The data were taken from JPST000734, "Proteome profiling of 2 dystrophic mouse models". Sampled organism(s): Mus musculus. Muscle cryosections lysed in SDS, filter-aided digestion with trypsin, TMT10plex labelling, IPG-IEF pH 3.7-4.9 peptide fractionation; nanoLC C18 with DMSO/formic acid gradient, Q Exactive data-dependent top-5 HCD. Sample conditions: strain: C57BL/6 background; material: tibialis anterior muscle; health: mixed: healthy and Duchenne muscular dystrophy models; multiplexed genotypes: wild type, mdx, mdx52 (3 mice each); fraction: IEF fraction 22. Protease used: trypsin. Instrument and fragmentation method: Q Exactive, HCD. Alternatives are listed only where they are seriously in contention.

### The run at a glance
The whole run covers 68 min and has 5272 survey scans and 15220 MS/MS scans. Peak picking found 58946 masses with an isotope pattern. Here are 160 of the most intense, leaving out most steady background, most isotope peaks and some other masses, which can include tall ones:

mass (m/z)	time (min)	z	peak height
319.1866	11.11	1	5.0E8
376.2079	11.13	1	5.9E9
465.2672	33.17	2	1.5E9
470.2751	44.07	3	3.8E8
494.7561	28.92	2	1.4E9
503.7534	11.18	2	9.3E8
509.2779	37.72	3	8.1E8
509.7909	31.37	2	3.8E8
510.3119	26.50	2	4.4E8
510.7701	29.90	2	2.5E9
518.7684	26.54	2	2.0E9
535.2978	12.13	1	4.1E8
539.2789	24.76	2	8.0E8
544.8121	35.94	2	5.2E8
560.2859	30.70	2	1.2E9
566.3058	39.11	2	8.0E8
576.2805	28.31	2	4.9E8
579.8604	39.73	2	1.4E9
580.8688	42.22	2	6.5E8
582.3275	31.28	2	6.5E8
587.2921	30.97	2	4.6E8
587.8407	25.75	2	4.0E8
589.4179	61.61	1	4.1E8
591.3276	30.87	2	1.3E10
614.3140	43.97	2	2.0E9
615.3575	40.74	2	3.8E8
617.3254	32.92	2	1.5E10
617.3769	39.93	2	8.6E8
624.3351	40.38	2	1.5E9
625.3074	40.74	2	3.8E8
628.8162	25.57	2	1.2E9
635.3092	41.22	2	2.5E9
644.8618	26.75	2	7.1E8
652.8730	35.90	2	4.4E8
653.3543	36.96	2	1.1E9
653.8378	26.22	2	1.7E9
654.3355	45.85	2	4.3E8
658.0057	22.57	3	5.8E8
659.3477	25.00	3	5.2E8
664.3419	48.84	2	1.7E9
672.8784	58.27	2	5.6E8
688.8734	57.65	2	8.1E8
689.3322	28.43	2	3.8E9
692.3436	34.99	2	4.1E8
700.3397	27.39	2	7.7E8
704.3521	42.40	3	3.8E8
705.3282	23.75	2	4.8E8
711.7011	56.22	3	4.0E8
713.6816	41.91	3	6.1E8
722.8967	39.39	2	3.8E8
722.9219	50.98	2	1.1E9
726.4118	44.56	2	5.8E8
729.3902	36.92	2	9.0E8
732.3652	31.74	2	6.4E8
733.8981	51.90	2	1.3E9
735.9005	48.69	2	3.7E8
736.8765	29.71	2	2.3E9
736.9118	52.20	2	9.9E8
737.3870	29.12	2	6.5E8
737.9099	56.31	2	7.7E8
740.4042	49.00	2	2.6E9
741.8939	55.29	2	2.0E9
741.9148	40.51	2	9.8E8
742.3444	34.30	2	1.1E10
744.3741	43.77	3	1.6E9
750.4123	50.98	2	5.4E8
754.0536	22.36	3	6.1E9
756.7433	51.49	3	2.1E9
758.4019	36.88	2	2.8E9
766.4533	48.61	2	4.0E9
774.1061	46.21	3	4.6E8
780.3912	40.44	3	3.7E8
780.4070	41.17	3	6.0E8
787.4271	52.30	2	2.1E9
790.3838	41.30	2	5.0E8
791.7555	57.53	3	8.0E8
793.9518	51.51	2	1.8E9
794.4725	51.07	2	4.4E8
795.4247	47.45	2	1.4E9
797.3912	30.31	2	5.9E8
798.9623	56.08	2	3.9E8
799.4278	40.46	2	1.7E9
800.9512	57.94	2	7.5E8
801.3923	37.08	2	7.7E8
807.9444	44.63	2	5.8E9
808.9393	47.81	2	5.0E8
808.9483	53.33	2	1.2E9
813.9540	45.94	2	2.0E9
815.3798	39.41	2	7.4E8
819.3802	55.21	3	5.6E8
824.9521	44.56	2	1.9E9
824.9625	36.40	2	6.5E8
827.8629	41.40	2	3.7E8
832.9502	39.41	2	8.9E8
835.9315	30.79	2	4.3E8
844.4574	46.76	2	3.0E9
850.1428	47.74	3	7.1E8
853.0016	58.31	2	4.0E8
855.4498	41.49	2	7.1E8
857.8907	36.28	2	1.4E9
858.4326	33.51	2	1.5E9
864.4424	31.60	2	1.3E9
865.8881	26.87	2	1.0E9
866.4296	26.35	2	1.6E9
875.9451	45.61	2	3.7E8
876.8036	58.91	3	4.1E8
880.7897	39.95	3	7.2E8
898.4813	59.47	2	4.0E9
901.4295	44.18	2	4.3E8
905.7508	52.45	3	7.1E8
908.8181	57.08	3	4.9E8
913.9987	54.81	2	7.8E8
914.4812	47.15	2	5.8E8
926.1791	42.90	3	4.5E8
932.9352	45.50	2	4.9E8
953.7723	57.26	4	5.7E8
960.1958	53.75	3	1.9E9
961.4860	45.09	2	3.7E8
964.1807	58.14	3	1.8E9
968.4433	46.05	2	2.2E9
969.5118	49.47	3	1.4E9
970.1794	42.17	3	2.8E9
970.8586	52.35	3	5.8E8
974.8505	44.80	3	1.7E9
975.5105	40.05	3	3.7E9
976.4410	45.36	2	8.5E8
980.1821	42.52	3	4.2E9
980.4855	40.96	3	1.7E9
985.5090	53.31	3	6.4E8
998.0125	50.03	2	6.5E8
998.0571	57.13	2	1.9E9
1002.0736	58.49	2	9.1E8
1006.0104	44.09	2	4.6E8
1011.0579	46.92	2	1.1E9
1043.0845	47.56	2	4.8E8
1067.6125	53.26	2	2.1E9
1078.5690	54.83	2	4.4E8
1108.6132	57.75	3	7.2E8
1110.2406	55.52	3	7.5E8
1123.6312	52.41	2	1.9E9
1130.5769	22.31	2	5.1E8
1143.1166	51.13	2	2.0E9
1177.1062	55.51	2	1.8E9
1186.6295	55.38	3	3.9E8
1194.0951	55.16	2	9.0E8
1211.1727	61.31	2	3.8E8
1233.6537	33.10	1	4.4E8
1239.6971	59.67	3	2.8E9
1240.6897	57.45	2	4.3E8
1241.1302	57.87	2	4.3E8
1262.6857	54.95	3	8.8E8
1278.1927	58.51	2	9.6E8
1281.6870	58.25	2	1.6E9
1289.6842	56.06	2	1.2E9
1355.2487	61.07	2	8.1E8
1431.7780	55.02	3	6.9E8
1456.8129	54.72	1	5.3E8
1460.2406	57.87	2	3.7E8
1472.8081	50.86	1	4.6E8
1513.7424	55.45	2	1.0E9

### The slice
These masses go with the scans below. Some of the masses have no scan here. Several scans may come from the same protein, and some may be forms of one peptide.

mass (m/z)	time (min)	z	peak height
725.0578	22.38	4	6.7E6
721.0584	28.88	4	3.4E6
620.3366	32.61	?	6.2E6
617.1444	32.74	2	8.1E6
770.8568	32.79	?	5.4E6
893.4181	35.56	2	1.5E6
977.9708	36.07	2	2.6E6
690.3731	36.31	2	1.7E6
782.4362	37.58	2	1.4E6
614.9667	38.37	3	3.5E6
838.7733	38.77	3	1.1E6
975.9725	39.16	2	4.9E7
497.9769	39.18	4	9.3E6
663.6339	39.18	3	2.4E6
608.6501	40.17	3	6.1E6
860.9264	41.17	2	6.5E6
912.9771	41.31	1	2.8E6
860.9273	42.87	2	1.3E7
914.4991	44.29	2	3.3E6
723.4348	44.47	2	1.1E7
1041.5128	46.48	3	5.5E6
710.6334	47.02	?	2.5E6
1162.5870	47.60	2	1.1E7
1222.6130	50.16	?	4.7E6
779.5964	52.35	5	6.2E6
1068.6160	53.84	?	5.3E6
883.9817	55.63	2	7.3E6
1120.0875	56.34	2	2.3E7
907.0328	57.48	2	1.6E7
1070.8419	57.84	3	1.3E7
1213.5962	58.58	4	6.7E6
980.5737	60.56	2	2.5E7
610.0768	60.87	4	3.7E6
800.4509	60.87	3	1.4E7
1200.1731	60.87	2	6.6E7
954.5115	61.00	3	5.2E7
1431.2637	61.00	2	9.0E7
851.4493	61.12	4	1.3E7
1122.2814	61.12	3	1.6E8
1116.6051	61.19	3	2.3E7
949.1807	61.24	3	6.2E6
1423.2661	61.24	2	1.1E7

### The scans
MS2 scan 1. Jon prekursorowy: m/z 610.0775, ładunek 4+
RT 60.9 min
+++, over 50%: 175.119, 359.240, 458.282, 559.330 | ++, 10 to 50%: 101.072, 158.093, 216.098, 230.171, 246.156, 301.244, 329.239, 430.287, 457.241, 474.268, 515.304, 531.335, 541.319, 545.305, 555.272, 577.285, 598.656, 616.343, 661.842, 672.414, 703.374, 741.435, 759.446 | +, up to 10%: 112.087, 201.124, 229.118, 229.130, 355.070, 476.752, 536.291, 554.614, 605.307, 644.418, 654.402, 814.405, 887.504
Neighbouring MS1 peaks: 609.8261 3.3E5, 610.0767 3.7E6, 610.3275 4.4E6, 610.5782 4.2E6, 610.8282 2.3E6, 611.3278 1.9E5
Proposed sequence: (+229.16)-VETLSQVEVILQQSAADIAR + a calcium ion in place of two protons (+37.947 Da) (site open)
Match confidence: 90%
From: Laminin subunit beta-1 (Lamb1, P02469)
Assigned peaks:
b3	559.330
b2	458.282
y3	359.240
y1	175.119
b4	672.414
b3-H2O	541.319
b1	329.239
cleaved tag	230.171
immonium Q	101.072
y7	703.374
y2	246.156
a3	531.335
b5-H2O	741.435
y4-NH3	457.241
y6	616.343
y5	545.305
b5	759.446
a1	301.244
y4	474.268
y1-NH3	158.093
internal SQ	216.098
a2	430.287
b6	887.504
a4	644.418
immonium R-NH3	112.087
y2-NH3	229.130
y8-NH3	814.405
internal LS	201.124
b4-H2O	654.402
internal DI	229.118

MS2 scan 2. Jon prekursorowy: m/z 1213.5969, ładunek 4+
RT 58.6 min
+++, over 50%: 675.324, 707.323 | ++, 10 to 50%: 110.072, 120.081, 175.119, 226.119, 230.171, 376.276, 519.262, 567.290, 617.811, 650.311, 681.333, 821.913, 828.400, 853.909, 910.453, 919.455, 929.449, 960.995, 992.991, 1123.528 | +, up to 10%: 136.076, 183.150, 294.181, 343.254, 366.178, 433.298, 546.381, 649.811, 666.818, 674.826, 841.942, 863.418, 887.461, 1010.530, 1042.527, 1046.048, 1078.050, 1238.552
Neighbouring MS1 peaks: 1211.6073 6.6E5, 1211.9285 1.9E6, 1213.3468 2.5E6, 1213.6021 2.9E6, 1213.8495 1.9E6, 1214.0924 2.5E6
Proposed sequence: (+229.16)-SSDC(+57.02)M(+15.99)K(+229.16)DDPITLFVALSPQGTAQGELFLDDGHTFNYQTR picked at isotope +2
Match confidence: 90%
From: Neutral alpha-glucosidase AB (Ganab, Q8BHN3)
Assigned peaks:
b8²⁺	707.323
cleaved tag	230.171
b3	519.262
immonium F	120.081
b13²⁺	992.991
b11-H2O²⁺	853.909
y7	929.449
b12²⁺	919.455
y1	175.119
y6	828.400
internal PQ	226.119
y9	1123.528
b7²⁺ M+1	650.311
immonium H	110.072
y5	681.333
y4	567.290
b12-H2O²⁺	910.453
b15²⁺	1078.050
b7²⁺	649.811
y10	1238.552
b14²⁺	1042.527
immonium Y	136.076

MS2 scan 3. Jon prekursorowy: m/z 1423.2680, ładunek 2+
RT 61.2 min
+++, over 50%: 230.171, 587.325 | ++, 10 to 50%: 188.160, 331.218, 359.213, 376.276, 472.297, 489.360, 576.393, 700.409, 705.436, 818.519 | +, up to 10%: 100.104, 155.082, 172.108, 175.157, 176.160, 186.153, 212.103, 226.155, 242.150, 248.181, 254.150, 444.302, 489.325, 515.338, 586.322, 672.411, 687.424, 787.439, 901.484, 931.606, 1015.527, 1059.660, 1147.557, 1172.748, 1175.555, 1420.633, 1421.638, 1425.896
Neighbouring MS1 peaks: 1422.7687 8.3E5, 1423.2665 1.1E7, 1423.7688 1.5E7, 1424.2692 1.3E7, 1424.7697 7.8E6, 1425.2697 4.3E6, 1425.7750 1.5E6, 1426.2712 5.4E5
Proposed sequence: (+229.16)-ELDLSNNC(+57.02)MGGPGVLQLLESLK(+229.16)
Match confidence: 99%
From: Ribonuclease inhibitor (Rnh1, Q91VI7)
Assigned peaks:
b3	587.325
cleaved tag	230.171
y1	376.276
b1	359.213
y3	576.393
a1	331.218
b2	472.297
b4	700.409
y4	705.436
y2	489.360
y5	818.519
internal GP	155.082
a2	444.302
b6	901.484
b5	787.439
b7	1015.527
y6	931.606
internal PGV	254.150
y8	1172.748
y4-H2O	687.424
y11	1425.896
b11 M+1	1421.638
internal LQ	242.150
b11	1420.633
b8	1175.555
a4	672.411
a8	1147.557
internal GGP	212.103
y7	1059.660

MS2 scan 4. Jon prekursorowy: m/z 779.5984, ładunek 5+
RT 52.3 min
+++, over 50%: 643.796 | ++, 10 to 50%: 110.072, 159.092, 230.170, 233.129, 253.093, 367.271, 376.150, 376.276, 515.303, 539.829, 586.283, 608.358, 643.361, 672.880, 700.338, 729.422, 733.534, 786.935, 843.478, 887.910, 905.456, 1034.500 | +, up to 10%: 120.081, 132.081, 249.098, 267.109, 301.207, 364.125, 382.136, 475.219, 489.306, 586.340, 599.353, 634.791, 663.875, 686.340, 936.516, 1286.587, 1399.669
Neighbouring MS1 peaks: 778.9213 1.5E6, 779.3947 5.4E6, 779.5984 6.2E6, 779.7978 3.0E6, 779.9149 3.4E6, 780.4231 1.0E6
Proposed sequence: (+229.16)-AVDAGFDEHDIPYDVM(+15.99)WLDIEHTEDK(+229.16)K(+229.16) picked at isotope +2
Match confidence: 90%
Alternatives: (+229.16)-AVDAGFDEHDIPYDVMW(+15.99)LDIEHTEDK(+229.16)K(+229.16) picked at isotope +2 [5%]
From: Neutral alpha-glucosidase C (Ganc, Q8BVW0)
Assigned peaks for the first candidate:
b10²⁺	643.796
immonium W	159.092
immonium H	110.072
internal PYD	376.150
b11²⁺	700.338
b3	515.303
y2²⁺	367.271
y6²⁺	608.358
b7	905.456
cleaved tag	230.170
y9²⁺	786.935
y5²⁺	539.829
b14²⁺	887.910
b8	1034.500
y8²⁺	729.422
y2	733.534
y7²⁺	672.880
internal HD	253.093
b5	643.361
y10²⁺	843.478
b9²⁺	586.283
y1	376.276
internal EH-H2O	249.098
y11²⁺	936.516
internal DEH	382.136
immonium F	120.081
b11	1399.669
internal EH	267.109
b10	1286.587
internal DEH-H2O	364.125
y4²⁺	489.306
b10-H2O²⁺	634.791
b1	301.207
y6-H2O²⁺	599.353
internal PYDV	475.219
b4	586.340
y7-H2O²⁺	663.875

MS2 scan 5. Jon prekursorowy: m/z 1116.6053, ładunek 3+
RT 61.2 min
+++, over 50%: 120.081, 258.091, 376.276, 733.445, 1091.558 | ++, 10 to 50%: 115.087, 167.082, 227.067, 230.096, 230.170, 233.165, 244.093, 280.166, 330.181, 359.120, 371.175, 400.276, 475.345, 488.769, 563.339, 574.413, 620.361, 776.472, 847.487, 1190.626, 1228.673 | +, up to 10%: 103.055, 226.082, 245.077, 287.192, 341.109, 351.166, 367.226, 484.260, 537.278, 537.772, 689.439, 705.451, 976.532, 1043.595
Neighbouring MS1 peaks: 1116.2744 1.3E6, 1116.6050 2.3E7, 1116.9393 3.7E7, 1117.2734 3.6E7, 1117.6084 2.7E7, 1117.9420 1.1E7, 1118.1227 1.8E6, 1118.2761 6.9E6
Proposed sequence: (+229.16)-GLYGINEDVFLSVPC(+57.02)ILGQN(-17.03)GISDVVK(+229.16)
Match confidence: 65%
Alternatives: (+229.16)-GLYGINEDVFLSVPC(+57.02)ILGQ(-17.03)NGISDVVK(+229.16) [5%]
From: L-lactate dehydrogenase A chain (Ldha, P06151), if the peptide is right
Assigned peaks for the first candidate:
immonium F	120.081
internal PC(+57.02)	258.091
y1	376.276
b5	733.445
b8	1091.558
b4	620.361
internal PC(+57.02)I	371.175
internal NED	359.120
y2	475.345
b3	563.339
b9	1190.626
b2	400.276
internal PC(+57.02)-CO	230.096
y3	574.413
internal NE	244.093
b6	847.487
cleaved tag	230.170
y10	1228.673
y5	776.472
internal ED-H2O	227.067
a5	705.451
b1	287.192
y4	689.439
internal PC(+57.02)IL	484.260
internal QN(-17.03)	226.082
y8	1043.595
internal ED	245.077
b7	976.532
internal NED-H2O	341.109

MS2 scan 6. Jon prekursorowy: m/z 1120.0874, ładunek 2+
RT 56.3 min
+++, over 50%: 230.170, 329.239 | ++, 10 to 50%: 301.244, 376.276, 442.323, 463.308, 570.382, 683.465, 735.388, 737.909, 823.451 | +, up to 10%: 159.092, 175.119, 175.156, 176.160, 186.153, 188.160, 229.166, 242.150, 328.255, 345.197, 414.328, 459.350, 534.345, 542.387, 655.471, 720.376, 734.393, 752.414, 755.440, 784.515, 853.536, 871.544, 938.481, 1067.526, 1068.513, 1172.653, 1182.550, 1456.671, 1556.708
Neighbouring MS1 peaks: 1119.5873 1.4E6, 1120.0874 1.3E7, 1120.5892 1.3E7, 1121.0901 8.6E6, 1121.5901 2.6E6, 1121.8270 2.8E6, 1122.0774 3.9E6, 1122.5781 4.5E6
Proposed sequence: (+229.16)-VLQLTSWDEDAW(+31.99)ASK(+229.16)
Match confidence: 90%
From: Vinculin (Vcl, Q64727)
Assigned peaks:
cleaved tag	230.170
b1	329.239
b3	570.382
b2	442.323
a1	301.244
y1	376.276
y5	823.451
y4-NH3	735.388
y2	463.308
b4	683.465
y3	534.345
a3	542.387
b5	784.515
a4	655.471
b6-H2O	853.536
y7	1067.526
y6	938.481
internal LQ	242.150
a2	414.328
y4	752.414
y8	1182.550
b8	1172.653
y11	1556.708
b6	871.544
immonium W	159.092

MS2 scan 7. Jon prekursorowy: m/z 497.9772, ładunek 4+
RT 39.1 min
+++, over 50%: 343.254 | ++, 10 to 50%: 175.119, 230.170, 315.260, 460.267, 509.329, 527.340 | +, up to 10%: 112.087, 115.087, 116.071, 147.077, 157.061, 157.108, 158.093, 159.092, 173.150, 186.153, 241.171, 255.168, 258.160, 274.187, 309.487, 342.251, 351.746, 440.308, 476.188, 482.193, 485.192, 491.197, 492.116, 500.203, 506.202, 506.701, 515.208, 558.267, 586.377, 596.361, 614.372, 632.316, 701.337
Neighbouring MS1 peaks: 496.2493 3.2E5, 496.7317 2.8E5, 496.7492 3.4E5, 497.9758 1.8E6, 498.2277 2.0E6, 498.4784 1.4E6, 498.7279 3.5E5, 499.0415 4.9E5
Proposed sequence: (+229.16)-LPSSSSGDQSGSGDWVR with a calcium ion in place of two protons (+37.947 Da); the site is not settled
Match confidence: 90%
From: Beta-sarcoglycan (Sgcb, P82349)
Assigned peaks:
b1	343.254
cleaved tag	230.170
a1	315.260
y1	175.119
y3	460.267
b3-H2O	509.329
b3	527.340
b4-H2O	596.361
y4-NH3	558.267
immonium W	159.092
y2	274.187
y1-NH3	158.093
b4	614.372
immonium R-NH3	112.087
y6-H2O	701.337
y1-H2O	157.108
b2	440.308
y5	632.316
a4	586.377

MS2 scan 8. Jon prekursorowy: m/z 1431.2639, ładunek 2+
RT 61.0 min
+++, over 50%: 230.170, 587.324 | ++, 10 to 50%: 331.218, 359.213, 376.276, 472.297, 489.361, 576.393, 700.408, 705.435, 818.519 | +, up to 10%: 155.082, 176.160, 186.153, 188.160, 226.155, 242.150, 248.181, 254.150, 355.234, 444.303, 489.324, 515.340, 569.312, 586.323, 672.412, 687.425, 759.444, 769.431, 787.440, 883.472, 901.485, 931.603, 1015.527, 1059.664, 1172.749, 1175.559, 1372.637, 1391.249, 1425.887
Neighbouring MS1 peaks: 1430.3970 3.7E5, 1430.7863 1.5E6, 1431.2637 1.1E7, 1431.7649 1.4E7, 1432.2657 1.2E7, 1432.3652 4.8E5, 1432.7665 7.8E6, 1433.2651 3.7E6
Against scan 3, this peptide measures about 15.99 Da heavier. The peaks in common include scan 3's y2, y3, y4, y5, y6, y7, y8 and y11.
Proposed sequence: (+229.16)-ELDLSNNC(+57.02)M(+15.99)GGPGVLQLLESLK(+229.16)
Match confidence: 99%
From: Ribonuclease inhibitor (Rnh1, Q91VI7)
Assigned peaks:
b3	587.324
cleaved tag	230.170
y1	376.276
b1	359.213
y3	576.393
a1	331.218
b2	472.297
b4	700.408
y4	705.435
y2	489.361
y5	818.519
y6	931.603
internal GP	155.082
b6	901.485
b5	787.440
b7	1015.527
a2	444.303
y8	1172.749
y7	1059.664
internal LQ	242.150
y11	1425.887
internal PGV	254.150
b5-H2O	769.431
y4-H2O	687.425
a4	672.412
b8	1175.559
b6-H2O	883.472
b3-H2O	569.312
a5	759.444
b11-CH4SO	1372.637
internal LQL	355.234

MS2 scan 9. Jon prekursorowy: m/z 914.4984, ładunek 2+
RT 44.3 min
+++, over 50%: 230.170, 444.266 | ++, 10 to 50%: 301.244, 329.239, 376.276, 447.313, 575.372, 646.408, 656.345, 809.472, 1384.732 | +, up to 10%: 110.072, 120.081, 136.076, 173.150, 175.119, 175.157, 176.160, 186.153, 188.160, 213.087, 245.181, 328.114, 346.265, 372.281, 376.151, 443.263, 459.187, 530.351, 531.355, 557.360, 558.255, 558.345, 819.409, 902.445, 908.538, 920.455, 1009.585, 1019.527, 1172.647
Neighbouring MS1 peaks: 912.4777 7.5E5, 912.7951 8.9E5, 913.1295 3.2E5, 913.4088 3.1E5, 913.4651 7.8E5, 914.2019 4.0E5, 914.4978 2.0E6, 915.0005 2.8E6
Proposed sequence: (+229.16)-VDPDYTVYAQAK(+229.16)
Match confidence: 99%
From: Neutral alpha-glucosidase C (Ganc, Q8BVW0)
Assigned peaks:
b2	444.266
cleaved tag	230.170
b1	329.239
y1	376.276
b4	656.345
a1	301.244
y2	447.313
y4	646.408
y3	575.372
y10	1384.732
y5	809.472
internal DP	213.087
immonium Y	136.076
y3-NH3	558.345
y6	908.538
y8	1172.647
b5	819.409
b6	920.455
internal PDY	376.151
b7	1019.527
y7	1009.585
b6-H2O	902.445
y3-H2O	557.360
internal DPD	328.114

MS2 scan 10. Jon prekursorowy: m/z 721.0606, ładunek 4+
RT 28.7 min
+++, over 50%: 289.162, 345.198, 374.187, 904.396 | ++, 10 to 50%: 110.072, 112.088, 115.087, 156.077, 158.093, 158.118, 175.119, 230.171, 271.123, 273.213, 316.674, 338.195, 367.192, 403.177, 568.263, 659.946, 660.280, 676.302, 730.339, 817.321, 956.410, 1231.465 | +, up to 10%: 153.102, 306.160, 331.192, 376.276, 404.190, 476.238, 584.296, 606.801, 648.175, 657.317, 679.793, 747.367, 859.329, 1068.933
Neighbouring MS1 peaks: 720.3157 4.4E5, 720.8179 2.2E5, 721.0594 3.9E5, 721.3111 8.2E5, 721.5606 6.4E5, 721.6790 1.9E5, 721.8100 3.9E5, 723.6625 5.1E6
Proposed sequence: (+229.16)-DMRDPAVC(+57.02)RPC(+57.02)DC(+57.02)DPMGSQDGGR
Match confidence: 90%
From: Laminin subunit beta-2 (Lamb2, Q61292)
Assigned peaks:
b4²⁺	374.187
y3	289.162
b1	345.198
y9	904.396
b14³⁺ M+1	660.280
y1	175.119
cleaved tag	230.171
internal MRD	403.177
b14³⁺	659.946
y7	676.302
b3²⁺	316.674
b4-NH3	730.339
y1-NH3	158.093
b12³⁺	568.263
immonium R-NH3	112.088
b4	747.367
b2	476.238
b9-NH3²⁺	657.317
internal PAVC(+57.02)R	584.296
internal PC(+57.02)DC(+57.02)D	648.175
y4	404.190

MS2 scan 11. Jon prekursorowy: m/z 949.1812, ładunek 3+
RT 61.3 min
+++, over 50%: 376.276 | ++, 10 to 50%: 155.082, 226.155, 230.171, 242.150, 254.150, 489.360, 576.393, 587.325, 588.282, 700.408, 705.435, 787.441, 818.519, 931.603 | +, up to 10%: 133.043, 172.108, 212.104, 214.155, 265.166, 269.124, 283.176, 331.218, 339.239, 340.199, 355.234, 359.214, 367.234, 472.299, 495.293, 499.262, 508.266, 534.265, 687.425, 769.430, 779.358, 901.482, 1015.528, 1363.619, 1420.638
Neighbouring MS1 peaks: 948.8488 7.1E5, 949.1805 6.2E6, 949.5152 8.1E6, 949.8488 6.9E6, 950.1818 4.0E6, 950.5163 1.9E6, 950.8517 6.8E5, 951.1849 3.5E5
The same neutral mass as scan 3, in a different charge state and at about the same time. Shared peaks include scan 3's b7, b11, y1, y2, y3, y4, y5 and y6.
Proposed sequence: (+229.16)-ELDLSNNC(+57.02)MGGPGVLQLLESLK(+229.16)
Match confidence: 99%
From: Ribonuclease inhibitor (Rnh1, Q91VI7)
Assigned peaks:
y1	376.276
y3	576.393
y2	489.360
b3	587.325
y4	705.435
internal GP	155.082
cleaved tag	230.171
y5	818.519
b4	700.408
internal LQ	242.150
internal PGV	254.150
b5	787.441
y6	931.603
b1	359.214
y4-H2O	687.425
internal GGP	212.104
internal GGPG	269.124
internal LQL	355.234
b11	1420.638
internal PGVLQ	495.293
b2	472.299
b7	1015.528
b10	1363.619
internal PGVL	367.234
b6	901.482
internal LQ-CO	214.155
a1	331.218
immonium C(cam)	133.043
b5-H2O	769.430

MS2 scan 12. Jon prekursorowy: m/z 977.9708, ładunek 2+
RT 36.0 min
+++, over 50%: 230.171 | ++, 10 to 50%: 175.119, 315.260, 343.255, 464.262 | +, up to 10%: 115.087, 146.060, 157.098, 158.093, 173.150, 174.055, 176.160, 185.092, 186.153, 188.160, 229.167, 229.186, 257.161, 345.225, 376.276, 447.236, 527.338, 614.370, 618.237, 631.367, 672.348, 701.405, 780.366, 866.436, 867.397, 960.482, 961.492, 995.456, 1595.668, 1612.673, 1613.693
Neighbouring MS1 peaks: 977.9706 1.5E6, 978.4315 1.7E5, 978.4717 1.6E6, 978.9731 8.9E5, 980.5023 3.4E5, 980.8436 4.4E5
Relative to scan 7, this peptide measures about 33.95 Da lighter. The peaks in common include scan 7's b1, b3, b4 and y1.
Proposed sequence: (+229.16)-LPSSSSGDQSGSGDW(+3.99)VR
Match confidence: 90%
From: Beta-sarcoglycan (Sgcb, P82349)
Assigned peaks:
cleaved tag	230.171
a1	315.260
b1	343.255
y3	464.262
y1	175.119
y3-NH3	447.236
y9	995.456
y16	1612.673
b8 M+1	961.492
b8	960.482
y1-NH3	158.093
y8	867.397
y7	780.366
internal PS	185.092
y16-NH3	1595.668
b4	614.370
b3	527.338
b5	701.405
y2-NH3	257.161
internal PS-CO	157.098

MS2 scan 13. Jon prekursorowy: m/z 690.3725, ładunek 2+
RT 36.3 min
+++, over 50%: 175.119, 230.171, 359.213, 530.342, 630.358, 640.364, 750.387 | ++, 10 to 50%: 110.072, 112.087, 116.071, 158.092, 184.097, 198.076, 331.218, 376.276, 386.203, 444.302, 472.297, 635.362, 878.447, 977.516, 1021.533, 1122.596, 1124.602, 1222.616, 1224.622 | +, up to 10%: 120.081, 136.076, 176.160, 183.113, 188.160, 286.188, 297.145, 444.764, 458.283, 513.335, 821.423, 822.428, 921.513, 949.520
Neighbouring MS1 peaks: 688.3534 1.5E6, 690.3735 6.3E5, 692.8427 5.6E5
Proposed sequence: (+229.16)-ELYDAGVK(+100.02)R
Match confidence: 90%
From: Annexin A2 (Anxa2, P07356)
Assigned peaks:
y1	175.119
cleaved tag	230.171
b4	750.387
y5	630.358
b1	359.213
b6	878.447
b2	472.297
a1	331.218
y1-NH3	158.092
b7	977.516
a2	444.302
b3	635.362
immonium R-NH3	112.087
y2-NH3	386.203
y8	1021.533
immonium Y	136.076
a7	949.520
b5 M+1	822.428
b5	821.423

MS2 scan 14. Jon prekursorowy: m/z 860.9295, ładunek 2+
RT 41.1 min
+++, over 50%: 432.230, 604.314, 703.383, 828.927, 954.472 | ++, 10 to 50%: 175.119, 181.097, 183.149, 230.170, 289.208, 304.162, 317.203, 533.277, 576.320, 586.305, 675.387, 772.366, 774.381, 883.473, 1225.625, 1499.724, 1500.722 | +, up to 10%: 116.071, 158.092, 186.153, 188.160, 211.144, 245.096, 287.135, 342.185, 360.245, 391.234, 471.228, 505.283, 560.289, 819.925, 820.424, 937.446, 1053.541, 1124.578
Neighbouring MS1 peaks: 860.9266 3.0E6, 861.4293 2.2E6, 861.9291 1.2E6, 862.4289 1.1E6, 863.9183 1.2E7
Proposed sequence: (+229.16)-SDTAVPM(+15.99)PLMEER
Match confidence: 98%
From: Queuosine 5'-phosphate N-glycosylase/hydrolase (QNG1, G3X8U3)
Assigned peaks:
b4	604.314
precursor-CH4SO²⁺	828.927
b5	703.383
b2	432.230
y8-CH4SO	954.472
y1	175.119
y2	304.162
cleaved tag	230.170
a5	675.387
b3	533.277
a4	576.320
y11-CH4SO	1225.625
b1	317.203
b7-CH4SO	883.473
y6	774.381
a1	289.208
b4-H2O	586.305
internal PL-CO	183.149
y9-CH4SO	1053.541
y1-NH3	158.092
internal PL	211.144
internal PM(+15.99)	245.096
y10-CH4SO	1124.578
internal PLME	471.228
a3	505.283
internal PLM	342.185
y2-NH3	287.135

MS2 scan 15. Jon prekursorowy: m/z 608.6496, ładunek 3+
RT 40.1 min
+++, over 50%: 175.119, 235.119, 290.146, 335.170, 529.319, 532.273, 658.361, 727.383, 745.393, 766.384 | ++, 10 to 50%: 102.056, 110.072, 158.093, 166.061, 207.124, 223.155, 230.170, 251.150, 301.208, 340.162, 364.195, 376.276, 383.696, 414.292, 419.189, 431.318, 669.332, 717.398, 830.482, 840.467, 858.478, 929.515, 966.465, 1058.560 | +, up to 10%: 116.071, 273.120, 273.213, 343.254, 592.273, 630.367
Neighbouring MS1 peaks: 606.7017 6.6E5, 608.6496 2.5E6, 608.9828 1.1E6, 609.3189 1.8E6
Proposed sequence: (+229.16)-ALDESLAEPHLEDR
Match confidence: 99%
From: Protein PML (Pml, Q60953)
Assigned peaks:
y1	175.119
b5	745.393
b3	529.319
internal PH	235.119
y6	766.384
b5-H2O	727.383
y4	532.273
b4	658.361
y5²⁺	335.170
y2	290.146
immonium H	110.072
cleaved tag	230.170
b2	414.292
b6	858.478
y5	669.332
immonium E	102.056
b1	301.208
y3	419.189
y6²⁺	383.696
b7	929.515
internal HL	251.150
a5	717.398
internal PH-CO	207.124
y8	966.465
internal HL-CO	223.155
y1-NH3	158.093
b8	1058.560
b6-H2O	840.467
a6	830.482
internal PHLED	592.273
a4	630.367
a1	273.213
y2-NH3	273.120

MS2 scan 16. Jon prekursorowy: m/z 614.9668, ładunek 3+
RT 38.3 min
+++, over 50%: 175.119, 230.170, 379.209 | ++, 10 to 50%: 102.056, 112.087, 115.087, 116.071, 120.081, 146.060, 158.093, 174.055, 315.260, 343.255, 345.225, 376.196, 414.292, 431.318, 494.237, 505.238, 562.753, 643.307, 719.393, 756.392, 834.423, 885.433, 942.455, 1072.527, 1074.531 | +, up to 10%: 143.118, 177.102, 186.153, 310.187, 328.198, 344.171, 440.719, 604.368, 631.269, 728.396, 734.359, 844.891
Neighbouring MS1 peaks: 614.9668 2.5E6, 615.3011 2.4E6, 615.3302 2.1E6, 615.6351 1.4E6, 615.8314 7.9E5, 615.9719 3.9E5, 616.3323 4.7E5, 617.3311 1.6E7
Proposed sequence: (+229.16)-IAW(+3.99)DDEETRDGFR
Match confidence: 90%
From: Propionyl-CoA carboxylase alpha chain, mitochondrial (Pcca, Q91ZA3)
Assigned peaks:
y1	175.119
cleaved tag	230.170
y3	379.209
y6²⁺	376.196
y1-NH3	158.093
b1	343.255
b5	834.423
b2	414.292
a1	315.260
immonium F	120.081
y8²⁺	505.238
b4	719.393
immonium R-NH3	112.087
y4	494.237
immonium E	102.056
y9²⁺	562.753
y6-NH3	734.359
y7²⁺	440.719
b3	604.368

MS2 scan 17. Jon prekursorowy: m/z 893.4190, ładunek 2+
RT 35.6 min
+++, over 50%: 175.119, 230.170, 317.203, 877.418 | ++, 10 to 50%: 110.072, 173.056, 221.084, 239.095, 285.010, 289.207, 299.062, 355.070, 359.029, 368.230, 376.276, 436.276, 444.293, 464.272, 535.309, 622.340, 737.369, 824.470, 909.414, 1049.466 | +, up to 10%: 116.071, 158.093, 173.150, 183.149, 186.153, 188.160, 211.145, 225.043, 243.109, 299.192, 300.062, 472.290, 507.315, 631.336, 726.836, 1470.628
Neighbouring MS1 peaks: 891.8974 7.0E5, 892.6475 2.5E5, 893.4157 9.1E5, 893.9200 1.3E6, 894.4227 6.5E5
Proposed sequence: (+229.16)-SFASDGDSGTC(+57.02)SPLR
Match confidence: 99%
From: Alpha-adducin (Add1, Q9QYC0)
Assigned peaks:
cleaved tag	230.170
y1	175.119
y8	877.418
b1	317.203
b2	464.272
b5	737.369
a2	436.276
b7	909.414
y10	1049.466
a1	289.207
b3	535.309
b4	622.340
y3-NH3	368.230
internal DG	173.056
internal PL	211.145
a3	507.315
internal PL-CO	183.149
y1-NH3	158.093
y4	472.290

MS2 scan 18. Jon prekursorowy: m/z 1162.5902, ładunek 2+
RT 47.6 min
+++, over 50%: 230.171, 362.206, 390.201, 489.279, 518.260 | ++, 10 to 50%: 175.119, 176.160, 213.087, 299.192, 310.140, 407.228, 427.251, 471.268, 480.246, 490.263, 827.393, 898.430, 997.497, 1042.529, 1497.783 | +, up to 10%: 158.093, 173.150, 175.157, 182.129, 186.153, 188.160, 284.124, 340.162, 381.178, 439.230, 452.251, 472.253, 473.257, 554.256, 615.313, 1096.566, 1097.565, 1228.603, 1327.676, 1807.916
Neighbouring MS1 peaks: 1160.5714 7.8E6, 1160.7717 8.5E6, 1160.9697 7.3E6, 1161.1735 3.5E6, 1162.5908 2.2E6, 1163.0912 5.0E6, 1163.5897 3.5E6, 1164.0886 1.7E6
Proposed sequence: (+229.16)-C(+57.02)QPPDAVVWPQNVDQVSR
Match confidence: 99%
From: Probable D-lactate dehydrogenase, mitochondrial (Ldhd, Q7TNG8)
Assigned peaks:
b1	390.201
b2	518.260
cleaved tag	230.171
a1	362.206
y4	489.279
a2	490.263
b5	827.393
y9	1042.529
y1	175.119
b6	898.430
b7	997.497
y13	1497.783
internal PPDAV	480.246
internal PD	213.087
y4-H2O	471.268
internal PPD	310.140
internal PDA	284.124
internal PPDA	381.178
y10	1228.603
y11	1327.676
b8 M+1	1097.565
b8	1096.566
internal PQN	340.162
b3	615.313
y1-NH3	158.093
internal PQNVD	554.256
y4-NH3	472.253
internal PQNV	439.230

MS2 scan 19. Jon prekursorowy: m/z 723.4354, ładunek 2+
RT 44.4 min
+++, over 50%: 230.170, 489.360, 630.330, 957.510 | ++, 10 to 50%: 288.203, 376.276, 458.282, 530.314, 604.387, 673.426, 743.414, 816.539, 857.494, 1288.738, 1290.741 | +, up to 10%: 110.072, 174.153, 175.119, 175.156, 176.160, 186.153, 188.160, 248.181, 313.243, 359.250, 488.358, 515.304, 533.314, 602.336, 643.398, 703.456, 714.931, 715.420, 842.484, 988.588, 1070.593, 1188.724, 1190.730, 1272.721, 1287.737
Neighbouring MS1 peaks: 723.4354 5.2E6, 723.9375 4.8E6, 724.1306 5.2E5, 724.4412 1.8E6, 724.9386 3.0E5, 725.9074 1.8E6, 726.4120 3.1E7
Proposed sequence: (+229.16)-K(+100.02)GDIVDIK(+229.16)
Match confidence: 90%
From: Large ribosomal subunit protein eL21 (Rpl21, O09167)
Assigned peaks:
y2	489.360
cleaved tag	230.170
b3	630.330
b6	957.510
y1	376.276
y3	604.387
y5	816.539
b1	458.282
b4	743.414
b5	842.484
y4	703.456
b7	1070.593
b2	515.304
a4	715.420
y7	988.588
y1-NH3	359.250
a3	602.336

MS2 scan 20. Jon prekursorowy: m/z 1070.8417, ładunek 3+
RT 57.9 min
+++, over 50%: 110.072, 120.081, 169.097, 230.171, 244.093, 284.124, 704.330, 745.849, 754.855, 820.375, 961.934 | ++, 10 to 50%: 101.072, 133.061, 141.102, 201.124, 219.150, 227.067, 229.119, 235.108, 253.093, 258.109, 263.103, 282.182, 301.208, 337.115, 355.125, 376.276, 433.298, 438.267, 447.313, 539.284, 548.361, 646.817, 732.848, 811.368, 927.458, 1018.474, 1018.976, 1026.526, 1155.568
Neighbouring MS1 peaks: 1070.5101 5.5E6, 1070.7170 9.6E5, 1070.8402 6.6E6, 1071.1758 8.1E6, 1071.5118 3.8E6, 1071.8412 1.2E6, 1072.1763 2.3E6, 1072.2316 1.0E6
Proposed sequence: (+229.16)-AHC(+57.02)LSEVEHDTMPADLPAIAADFVEDQ
Match confidence: 90%
From: Albumin (Alb, P07724)
Assigned peaks:
immonium F	120.081
b15²⁺	961.934
internal PA	169.097
b11-H2O²⁺	745.849
b10²⁺	704.330
internal PAD	284.124
immonium H	110.072
cleaved tag	230.171
y2-H2O	244.093
b11²⁺	754.855
b12²⁺	820.375
b16²⁺ M+1	1018.976
internal PA-CO	141.102
b6	927.458
b8	1155.568
b16²⁺	1018.474
internal EV	229.119
b12-H2O²⁺	811.368
internal LPA	282.182
internal DF-CO	235.108
b7	1026.526
internal DF	263.103
internal AAD	258.109
internal PAIAAD	539.284
b9²⁺	646.817
immonium Q	101.072
b2	438.267
internal LS	201.124
internal HD	253.093
b1	301.208

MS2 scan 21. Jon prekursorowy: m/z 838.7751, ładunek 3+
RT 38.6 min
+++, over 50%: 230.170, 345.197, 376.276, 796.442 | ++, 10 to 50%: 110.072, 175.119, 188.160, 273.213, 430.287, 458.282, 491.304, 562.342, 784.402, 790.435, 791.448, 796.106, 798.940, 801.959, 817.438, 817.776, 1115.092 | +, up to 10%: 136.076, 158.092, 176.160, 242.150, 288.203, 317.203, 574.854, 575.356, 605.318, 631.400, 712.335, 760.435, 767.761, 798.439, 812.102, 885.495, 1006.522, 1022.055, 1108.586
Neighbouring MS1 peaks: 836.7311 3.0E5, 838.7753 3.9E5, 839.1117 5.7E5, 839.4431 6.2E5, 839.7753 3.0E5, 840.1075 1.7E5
Proposed sequence: (+229.16)-DLM(+15.99)QDM(+15.99)EELK(+229.16)TQADK(+229.16)
Match confidence: 99%
From: CAP-Gly domain-containing linker protein 1 (Clip1, Q922J3)
Assigned peaks:
cleaved tag	230.170
y1	376.276
b1	345.197
precursor-CH4SO³⁺ M+1	817.776
b5-CH4SO	784.402
y5	791.448
b2	458.282
y2	491.304
precursor-CH4SO³⁺	817.438
a2	430.287
y3	562.342
y7²⁺	631.400
y6²⁺ M+1	575.356
y6²⁺	574.854
y9²⁺	760.435
a1	317.203
b3	605.318

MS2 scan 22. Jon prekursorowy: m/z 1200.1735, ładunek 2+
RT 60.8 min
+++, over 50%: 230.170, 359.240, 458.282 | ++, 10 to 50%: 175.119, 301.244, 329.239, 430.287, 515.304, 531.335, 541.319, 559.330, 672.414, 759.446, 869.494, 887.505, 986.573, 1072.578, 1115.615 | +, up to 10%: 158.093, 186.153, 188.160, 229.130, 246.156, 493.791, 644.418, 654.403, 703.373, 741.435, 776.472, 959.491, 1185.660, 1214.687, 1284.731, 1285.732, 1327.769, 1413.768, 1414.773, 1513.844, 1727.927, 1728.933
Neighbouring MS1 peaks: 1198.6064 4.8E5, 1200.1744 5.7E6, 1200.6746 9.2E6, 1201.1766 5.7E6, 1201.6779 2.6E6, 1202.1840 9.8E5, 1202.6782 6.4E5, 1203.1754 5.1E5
Compared with scan 1, the neutral mass is about 37.95 Da lighter. The peaks in common include scan 1's b3, b4, b5, b6, y1, y2, y3 and y7.
Proposed sequence: (+229.16)-VETLSQVEVILQQSAADIAR
Match confidence: 99%
From: Laminin subunit beta-1 (Lamb1, P02469)
Assigned peaks:
cleaved tag	230.170
b2	458.282
y3	359.240
b3	559.330
b1	329.239
a1	301.244
y1	175.119
b4	672.414
b6	887.505
b8	1115.615
b5	759.446
a2	430.287
b6-H2O	869.494
b7	986.573
a3	531.335
b3-H2O	541.319
y10	1072.578
b9	1214.687
a4	644.418
b4-H2O	654.403
y13 M+1	1414.773
y13	1413.768
y11	1185.660
b5-H2O	741.435
y16 M+1	1728.933
y1-NH3	158.093
y2	246.156
y7	703.373
y12 M+1	1285.732
y9	959.491
y16	1727.927
y12	1284.731
y2-NH3	229.130
b10	1327.769

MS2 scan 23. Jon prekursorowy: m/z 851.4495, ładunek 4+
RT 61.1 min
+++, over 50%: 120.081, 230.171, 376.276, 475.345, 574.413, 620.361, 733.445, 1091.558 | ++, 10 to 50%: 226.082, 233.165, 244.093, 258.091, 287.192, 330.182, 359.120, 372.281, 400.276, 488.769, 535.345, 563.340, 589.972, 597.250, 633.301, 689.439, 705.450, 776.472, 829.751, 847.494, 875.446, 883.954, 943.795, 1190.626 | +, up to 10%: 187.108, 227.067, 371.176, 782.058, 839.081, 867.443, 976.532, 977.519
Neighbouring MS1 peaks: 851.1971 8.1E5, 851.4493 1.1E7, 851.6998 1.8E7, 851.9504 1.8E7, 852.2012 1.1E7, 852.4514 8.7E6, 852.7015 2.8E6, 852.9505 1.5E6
Proposed sequence: unknown

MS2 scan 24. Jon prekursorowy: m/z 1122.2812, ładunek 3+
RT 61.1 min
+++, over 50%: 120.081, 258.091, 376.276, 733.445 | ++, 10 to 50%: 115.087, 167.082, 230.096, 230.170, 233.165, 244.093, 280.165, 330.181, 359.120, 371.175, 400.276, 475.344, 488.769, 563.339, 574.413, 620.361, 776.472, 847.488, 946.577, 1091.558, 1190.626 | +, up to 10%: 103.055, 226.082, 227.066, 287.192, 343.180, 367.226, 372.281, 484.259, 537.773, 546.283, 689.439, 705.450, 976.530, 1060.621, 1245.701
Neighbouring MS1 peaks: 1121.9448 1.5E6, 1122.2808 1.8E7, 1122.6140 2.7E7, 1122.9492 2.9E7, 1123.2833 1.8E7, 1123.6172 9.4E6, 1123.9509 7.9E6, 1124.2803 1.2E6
Proposed sequence: (+229.16)-GLYGINEDVFLSVPC(+57.02)ILGQNGISDVVK(+229.16)
Match confidence: 99%
From: L-lactate dehydrogenase A chain (Ldha, P06151)
Assigned peaks:
y1	376.276
immonium F	120.081
internal PC(+57.02)	258.091
b5	733.445
b8	1091.558
b4	620.361
internal PC(+57.02)I	371.175
y2	475.344
internal NED	359.120
b3	563.339
y5	776.472
y3	574.413
internal NE	244.093
b9	1190.626
b2	400.276
b6	847.488
cleaved tag	230.170
internal PC(+57.02)-CO	230.096
y7	946.577
a5	705.450
y4	689.439
internal PC(+57.02)IL	484.259
internal NE-H2O	226.082
y8	1060.621
b1	287.192
a2	372.281
y10	1245.701
b7	976.530

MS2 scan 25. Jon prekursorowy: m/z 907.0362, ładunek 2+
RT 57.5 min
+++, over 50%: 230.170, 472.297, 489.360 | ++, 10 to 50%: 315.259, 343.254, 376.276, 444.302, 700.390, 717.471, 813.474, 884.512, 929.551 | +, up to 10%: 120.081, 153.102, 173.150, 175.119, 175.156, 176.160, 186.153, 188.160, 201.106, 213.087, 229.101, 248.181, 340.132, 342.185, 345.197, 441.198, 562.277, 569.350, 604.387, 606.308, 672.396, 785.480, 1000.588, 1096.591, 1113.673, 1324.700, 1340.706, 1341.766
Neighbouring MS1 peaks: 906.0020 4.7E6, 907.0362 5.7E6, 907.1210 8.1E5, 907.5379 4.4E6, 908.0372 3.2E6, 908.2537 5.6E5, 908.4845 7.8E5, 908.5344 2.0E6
Proposed sequence: (+229.16)-LEPMIAPDLDLK(+229.16)
Match confidence: 99%
From: SEC23-interacting protein (Sec23ip, Q6NZC7)
Assigned peaks:
cleaved tag	230.170
b2	472.297
y2	489.360
b1	343.254
y1	376.276
a1	315.259
a2	444.302
y6	929.551
b4	700.390
y4	717.471
b5	813.474
b6	884.512
y7	1000.588
a4	672.396
a5	785.480
b3	569.350
y10	1341.766
internal PM	229.101
y3	604.387
internal PDLD	441.198
internal PD	213.087
internal PM-CO	201.106
internal PMI	342.185
b10	1324.700
b8	1096.591
y8	1113.673

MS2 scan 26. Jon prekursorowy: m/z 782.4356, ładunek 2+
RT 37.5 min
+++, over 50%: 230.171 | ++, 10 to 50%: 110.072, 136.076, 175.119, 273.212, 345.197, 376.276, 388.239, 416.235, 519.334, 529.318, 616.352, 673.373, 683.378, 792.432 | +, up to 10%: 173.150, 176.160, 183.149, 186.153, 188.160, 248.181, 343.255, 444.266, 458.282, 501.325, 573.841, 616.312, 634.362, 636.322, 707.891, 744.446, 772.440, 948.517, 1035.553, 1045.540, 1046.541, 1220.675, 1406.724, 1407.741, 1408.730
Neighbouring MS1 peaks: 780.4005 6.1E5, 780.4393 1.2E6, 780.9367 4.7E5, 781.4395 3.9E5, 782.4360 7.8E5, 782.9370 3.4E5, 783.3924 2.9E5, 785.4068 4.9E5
Proposed sequence: (+229.16)-DAISGVGTDE(+14.02)K(+229.16)
Match confidence: 90%
From: Annexin A6 (Anxa6, P14824)
Assigned peaks:
cleaved tag	230.171
b1	345.197
y2	519.334
b2	416.235
y1	376.276
b5	673.373
b3	529.318
a2	388.239
y5	792.432
b4	616.352
b9 M+1	1046.541
a3	501.325
y8	1035.553
b9	1045.540
y3	634.362
y7	948.517
b6	772.440
a6	744.446

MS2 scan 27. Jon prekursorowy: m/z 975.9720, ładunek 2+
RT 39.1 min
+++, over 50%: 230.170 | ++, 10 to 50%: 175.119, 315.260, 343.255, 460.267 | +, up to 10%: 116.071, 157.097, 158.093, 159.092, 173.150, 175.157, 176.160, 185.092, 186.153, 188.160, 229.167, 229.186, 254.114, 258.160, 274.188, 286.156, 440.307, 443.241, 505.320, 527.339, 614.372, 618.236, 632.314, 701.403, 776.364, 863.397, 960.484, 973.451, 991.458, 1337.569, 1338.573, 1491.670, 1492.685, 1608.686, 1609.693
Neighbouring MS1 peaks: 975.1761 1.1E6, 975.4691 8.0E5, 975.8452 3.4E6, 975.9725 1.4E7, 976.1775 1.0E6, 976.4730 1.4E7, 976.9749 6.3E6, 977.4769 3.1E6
Against scan 12, the neutral mass is about 4.00 Da lighter. Recurring here: scan 12's b1, b3, b4, b5, b8 and y1. Shifted by that mass: that scan's y3 to 460.267, y7 to 776.364, y8 to 863.397, y9 to 991.458, y16 to 1608.686.
Proposed sequence: (+229.16)-LPSSSSGDQSGSGDWVR
Match confidence: 99%
From: Beta-sarcoglycan (Sgcb, P82349)
Assigned peaks:
cleaved tag	230.170
b1	343.255
a1	315.260
y3	460.267
y1	175.119
y16 M+1	1609.693
y9	991.458
y16	1608.686
immonium W	159.092
b8	960.484
internal WV-CO	258.160
y9-H2O	973.451
b3	527.339
y8	863.397
b14 M+1	1492.685
b4	614.372
y1-NH3	158.093
b5	701.403
b14	1491.670
y7	776.364
internal PS-CO	157.097
y3-NH3	443.241
internal PS	185.092
b2	440.307
y5	632.314
y13 M+1	1338.573
internal WV	286.156
y2	274.188
y13	1337.569

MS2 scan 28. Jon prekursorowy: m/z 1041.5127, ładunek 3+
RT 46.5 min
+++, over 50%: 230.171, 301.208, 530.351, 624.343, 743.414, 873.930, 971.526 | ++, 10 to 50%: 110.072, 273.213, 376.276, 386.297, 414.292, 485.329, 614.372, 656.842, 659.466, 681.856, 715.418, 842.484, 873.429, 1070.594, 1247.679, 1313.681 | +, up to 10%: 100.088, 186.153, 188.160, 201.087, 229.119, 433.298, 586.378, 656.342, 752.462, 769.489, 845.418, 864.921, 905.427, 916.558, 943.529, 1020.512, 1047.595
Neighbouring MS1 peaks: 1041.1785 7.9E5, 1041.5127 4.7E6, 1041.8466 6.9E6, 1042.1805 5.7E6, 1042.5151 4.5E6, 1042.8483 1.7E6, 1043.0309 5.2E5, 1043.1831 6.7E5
Proposed sequence: (+229.16)-ALAEEVEVQDGPNDDGE(+14.02)MFM(+15.99)RPGK(+229.16)
Match confidence: 40%
Alternatives: (+229.16)-ALAEEVEVQDGPNDDGE(+14.02)M(+15.99)FMRPGK(+229.16) [40%]
From: Cytochrome c1, heme protein, mitochondrial (Cyc1, Q9D0M3), if the peptide is right
Assigned peaks for the first candidate:
cleaved tag	230.171
y9-CH4SO²⁺	624.343
b5	743.414
y14-CH4SO²⁺ M+1	873.930
y3	530.351
b1	301.208
b7	971.526
b2	414.292
y14-CH4SO²⁺	873.429
b4	614.372
b3	485.329
b6	842.484
a1	273.213
y1	376.276
b10	1313.681
b8	1070.594
y9²⁺ M+1	656.842
a5	715.418
y9-CH4SO	1247.679
a2	386.297
y9²⁺	656.342
internal AE	201.087
a4	586.378
y6-CH4SO	916.558
y5-CH4SO	769.489
y2	433.298
internal EV	229.119
y14²⁺	905.427
y7-CH4SO	1047.595
a7	943.529

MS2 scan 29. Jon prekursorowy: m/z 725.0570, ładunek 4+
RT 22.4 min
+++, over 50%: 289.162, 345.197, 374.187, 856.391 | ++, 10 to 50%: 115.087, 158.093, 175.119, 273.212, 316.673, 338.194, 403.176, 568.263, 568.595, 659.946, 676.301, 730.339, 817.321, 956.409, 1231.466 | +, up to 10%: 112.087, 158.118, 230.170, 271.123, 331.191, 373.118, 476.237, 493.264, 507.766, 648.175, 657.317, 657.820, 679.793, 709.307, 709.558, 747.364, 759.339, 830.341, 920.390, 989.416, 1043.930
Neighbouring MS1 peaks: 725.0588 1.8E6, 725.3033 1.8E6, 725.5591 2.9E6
Compared with scan 10, the neutral mass is about 15.99 Da heavier. Shared peaks include that scan's b3²⁺, b4, b4²⁺, b12³⁺, b14³⁺, y1, y3 and y7. Moved by the same mass: that scan's y9 to 920.390.
Proposed sequence: (+229.16)-DMRDPAVC(+57.02)RPC(+57.02)DC(+57.02)DPM(+15.99)GSQDGGR
Match confidence: 90%
From: Laminin subunit beta-2 (Lamb2, Q61292)
Assigned peaks:
b4²⁺	374.187
b1	345.197
y3	289.162
y9-CH4SO	856.391
b14³⁺	659.946
internal MRD	403.176
y7	676.301
b3²⁺	316.673
b12³⁺ M+1	568.595
b4-NH3	730.339
y1	175.119
y1-NH3	158.093
b12³⁺	568.263
y8-CH4SO	759.339
b9-NH3²⁺ M+1	657.820
cleaved tag	230.170
immonium R-NH3	112.087
b2	476.237
internal PC(+57.02)DC(+57.02)D	648.175
b9-NH3²⁺	657.317
b14²⁺	989.416
b4	747.364
y9	920.390
internal PC(+57.02)D	373.118
b7²⁺	507.766

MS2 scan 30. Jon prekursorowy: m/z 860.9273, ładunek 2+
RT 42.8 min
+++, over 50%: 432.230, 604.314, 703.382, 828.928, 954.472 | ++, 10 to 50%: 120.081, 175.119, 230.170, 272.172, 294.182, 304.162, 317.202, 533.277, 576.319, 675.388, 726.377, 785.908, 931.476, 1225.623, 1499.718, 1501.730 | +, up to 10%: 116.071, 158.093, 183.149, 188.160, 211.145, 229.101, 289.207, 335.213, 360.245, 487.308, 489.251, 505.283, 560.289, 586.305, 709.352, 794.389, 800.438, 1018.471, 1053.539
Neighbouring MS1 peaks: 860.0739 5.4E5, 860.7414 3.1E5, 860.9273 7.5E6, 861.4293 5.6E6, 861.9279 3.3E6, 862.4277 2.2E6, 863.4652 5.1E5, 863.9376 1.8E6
Same precursor as scan 14, but 2 min later. A modification may sit on another residue here, which would move the fragments between the two sites. Shared peaks include that scan's b1, b2, b3, b4, b5, y1 and y2.
Proposed sequence: (+229.16)-SDTAVPMPLM(+15.99)EER
Match confidence: 95%
From: Queuosine 5'-phosphate N-glycosylase/hydrolase (QNG1, G3X8U3)
Assigned peaks:
b4	604.314
precursor-CH4SO²⁺	828.928
b2	432.230
b5	703.382
y8-CH4SO	954.472
y1	175.119
cleaved tag	230.170
y2	304.162
b3	533.277
a5	675.388
a4	576.319
b7	931.476
b1	317.202
y11-CH4SO	1225.623
y6-CH4SO	726.377
b4-H2O	586.305
y1-NH3	158.093
internal PL-CO	183.149
a1	289.207
y9-CH4SO	1053.539
a3	505.283
b6	800.438
internal PM	229.101
internal PL	211.145
y8	1018.471

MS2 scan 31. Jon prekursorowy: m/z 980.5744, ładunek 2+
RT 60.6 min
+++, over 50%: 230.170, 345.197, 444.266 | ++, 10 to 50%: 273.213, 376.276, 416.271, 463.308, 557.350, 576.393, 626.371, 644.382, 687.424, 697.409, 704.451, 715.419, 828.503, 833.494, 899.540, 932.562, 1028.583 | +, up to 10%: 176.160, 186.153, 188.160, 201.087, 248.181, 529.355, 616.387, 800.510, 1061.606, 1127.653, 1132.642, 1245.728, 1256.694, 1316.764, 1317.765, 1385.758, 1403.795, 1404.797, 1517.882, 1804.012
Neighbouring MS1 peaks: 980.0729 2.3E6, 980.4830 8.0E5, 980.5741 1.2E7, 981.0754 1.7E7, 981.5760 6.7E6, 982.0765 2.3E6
Proposed sequence: (+229.16)-DVLSALAEVEQLSK(+229.16)
Match confidence: 99%
From: Laminin subunit beta-1 (Lamb1, P02469)
Assigned peaks:
b1	345.197
b2	444.266
cleaved tag	230.170
y2	463.308
b3	557.350
b5	715.419
b4	644.382
a2	416.271
y1	376.276
b6	828.503
y3	576.393
b5-H2O	697.409
b7	899.540
b4-H2O	626.371
b8	1028.583
y5	833.494
y4	704.451
y4-NH3	687.424
y6	932.562
y8	1132.642
a3	529.355
y11 M+1	1404.797
y7	1061.606
y11	1403.795
y9	1245.728
a4	616.387
b10	1256.694
b9	1127.653
y10 M+1	1317.765
a6	800.510
y10	1316.764
internal AE	201.087

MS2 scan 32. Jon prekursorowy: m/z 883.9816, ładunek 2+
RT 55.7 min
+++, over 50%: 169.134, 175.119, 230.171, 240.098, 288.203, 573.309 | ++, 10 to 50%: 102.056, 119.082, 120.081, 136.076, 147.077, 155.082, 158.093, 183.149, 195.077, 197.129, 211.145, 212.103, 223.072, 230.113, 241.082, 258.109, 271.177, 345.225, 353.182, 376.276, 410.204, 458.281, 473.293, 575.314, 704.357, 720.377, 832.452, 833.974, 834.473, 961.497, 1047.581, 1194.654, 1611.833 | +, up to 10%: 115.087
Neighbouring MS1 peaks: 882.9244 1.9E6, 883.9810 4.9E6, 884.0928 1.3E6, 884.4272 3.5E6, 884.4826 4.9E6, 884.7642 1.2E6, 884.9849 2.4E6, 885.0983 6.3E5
Proposed sequence: (+229.16)-K(+100.02)DFPLTGYVELR
Match confidence: 40%
From: NADH dehydrogenase [ubiquinone] iron-sulfur protein 3, mitochondrial (Ndufs3, Q9DCT2), if the peptide is right
Assigned peaks:
b2	573.309
cleaved tag	230.171
y2	288.203
y1	175.119
b3	720.377
y10	1194.654
immonium Y	136.076
immonium F	120.081
b1	458.281
immonium E	102.056
y1-NH3	158.093
y9	1047.581
y2-NH3	271.177

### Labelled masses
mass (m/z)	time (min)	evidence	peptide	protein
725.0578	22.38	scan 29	(+229.16)-DMRDPAVC(+57.02)RPC(+57.02)DC(+57.02)DPM(+15.99)GSQDGGR	Lamb2
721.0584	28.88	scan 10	(+229.16)-DMRDPAVC(+57.02)RPC(+57.02)DC(+57.02)DPMGSQDGGR	Lamb2
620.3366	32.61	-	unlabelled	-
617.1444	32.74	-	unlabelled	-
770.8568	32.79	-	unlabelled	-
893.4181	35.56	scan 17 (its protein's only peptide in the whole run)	(+229.16)-SFASDGDSGTC(+57.02)SPLR	Add1 (rests on one peptide)
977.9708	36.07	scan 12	(+229.16)-LPSSSSGDQSGSGDW(+3.99)VR	Sgcb
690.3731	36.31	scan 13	(+229.16)-ELYDAGVK(+100.02)R	Anxa2
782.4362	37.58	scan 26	(+229.16)-DAISGVGTDE(+14.02)K(+229.16)	Anxa6
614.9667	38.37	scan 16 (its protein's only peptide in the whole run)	(+229.16)-IAW(+3.99)DDEETRDGFR	Pcca (rests on one peptide)
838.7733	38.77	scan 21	(+229.16)-DLM(+15.99)QDM(+15.99)EELK(+229.16)TQADK(+229.16)	Clip1
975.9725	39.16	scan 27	(+229.16)-LPSSSSGDQSGSGDWVR	Sgcb
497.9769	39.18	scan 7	(+229.16)-LPSSSSGDQSGSGDWVR plus a calcium ion in place of two protons (+37.947 Da), site not determined	Sgcb
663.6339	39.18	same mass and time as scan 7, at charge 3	(+229.16)-LPSSSSGDQSGSGDWVR with a calcium ion in place of two protons (+37.947 Da) (unlocalised)	Sgcb
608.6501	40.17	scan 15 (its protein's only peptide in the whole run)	(+229.16)-ALDESLAEPHLEDR	Pml (rests on one peptide)
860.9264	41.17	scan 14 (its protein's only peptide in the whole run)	(+229.16)-SDTAVPM(+15.99)PLMEER	QNG1 (rests on one peptide)
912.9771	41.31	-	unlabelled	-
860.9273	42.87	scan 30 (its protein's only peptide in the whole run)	(+229.16)-SDTAVPMPLM(+15.99)EER	QNG1 (rests on one peptide)
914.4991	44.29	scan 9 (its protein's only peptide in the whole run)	(+229.16)-VDPDYTVYAQAK(+229.16)	Ganc (rests on one peptide)
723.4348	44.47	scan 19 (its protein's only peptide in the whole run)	(+229.16)-K(+100.02)GDIVDIK(+229.16)	Rpl21 (rests on one peptide)
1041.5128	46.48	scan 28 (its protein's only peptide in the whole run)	(+229.16)-ALAEEVEVQDGPNDDGE(+14.02)MFM(+15.99)RPGK(+229.16) (only a guess)	Cyc1, if the peptide is right (rests on one peptide)
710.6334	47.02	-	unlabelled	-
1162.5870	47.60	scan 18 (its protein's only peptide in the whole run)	(+229.16)-C(+57.02)QPPDAVVWPQNVDQVSR	Ldhd (rests on one peptide)
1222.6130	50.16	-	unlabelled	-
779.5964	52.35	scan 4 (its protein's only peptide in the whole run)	(+229.16)-AVDAGFDEHDIPYDVM(+15.99)WLDIEHTEDK(+229.16)K(+229.16) picked at isotope +2 (site uncertain)	Ganc (rests on one peptide)
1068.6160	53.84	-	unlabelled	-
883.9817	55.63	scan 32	(+229.16)-K(+100.02)DFPLTGYVELR (only a guess)	Ndufs3, if the peptide is right
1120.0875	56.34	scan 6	(+229.16)-VLQLTSWDEDAW(+31.99)ASK(+229.16)	Vcl
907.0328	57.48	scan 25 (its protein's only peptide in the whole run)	(+229.16)-LEPMIAPDLDLK(+229.16)	Sec23ip (rests on one peptide)
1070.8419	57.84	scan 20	(+229.16)-AHC(+57.02)LSEVEHDTMPADLPAIAADFVEDQ	Alb
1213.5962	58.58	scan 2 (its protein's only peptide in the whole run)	(+229.16)-SSDC(+57.02)M(+15.99)K(+229.16)DDPITLFVALSPQGTAQGELFLDDGHTFNYQTR picked at isotope +2	Ganab (rests on one peptide)
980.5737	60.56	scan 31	(+229.16)-DVLSALAEVEQLSK(+229.16)	Lamb1
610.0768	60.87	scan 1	(+229.16)-VETLSQVEVILQQSAADIAR with a calcium ion in place of two protons (+37.947 Da); the site is not settled	Lamb1
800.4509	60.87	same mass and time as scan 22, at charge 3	(+229.16)-VETLSQVEVILQQSAADIAR	Lamb1
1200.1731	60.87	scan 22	(+229.16)-VETLSQVEVILQQSAADIAR	Lamb1
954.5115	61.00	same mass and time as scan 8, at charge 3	(+229.16)-ELDLSNNC(+57.02)M(+15.99)GGPGVLQLLESLK(+229.16)	Rnh1
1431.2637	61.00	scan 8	(+229.16)-ELDLSNNC(+57.02)M(+15.99)GGPGVLQLLESLK(+229.16)	Rnh1
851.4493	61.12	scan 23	unlabelled	-
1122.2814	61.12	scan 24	(+229.16)-GLYGINEDVFLSVPC(+57.02)ILGQNGISDVVK(+229.16)	Ldha
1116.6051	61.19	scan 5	(+229.16)-GLYGINEDVFLSVPC(+57.02)ILGQN(-17.03)GISDVVK(+229.16) (uncertain)	Ldha, if the peptide is right
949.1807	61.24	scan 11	(+229.16)-ELDLSNNC(+57.02)MGGPGVLQLLESLK(+229.16)	Rnh1
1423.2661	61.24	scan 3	(+229.16)-ELDLSNNC(+57.02)MGGPGVLQLLESLK(+229.16)	Rnh1

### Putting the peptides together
- Scans 1, 22 and 31: 2 peptides of Laminin subunit beta-1 (Lamb1, P02469). These scans cover residues 1450-1463 and 1551-1570 of its 1786 residues.
- Scans 4 and 9: 2 peptides of Neutral alpha-glucosidase C (Ganc, Q8BVW0). These scans cover residues 364-390 and 426-437 of its 898 residues.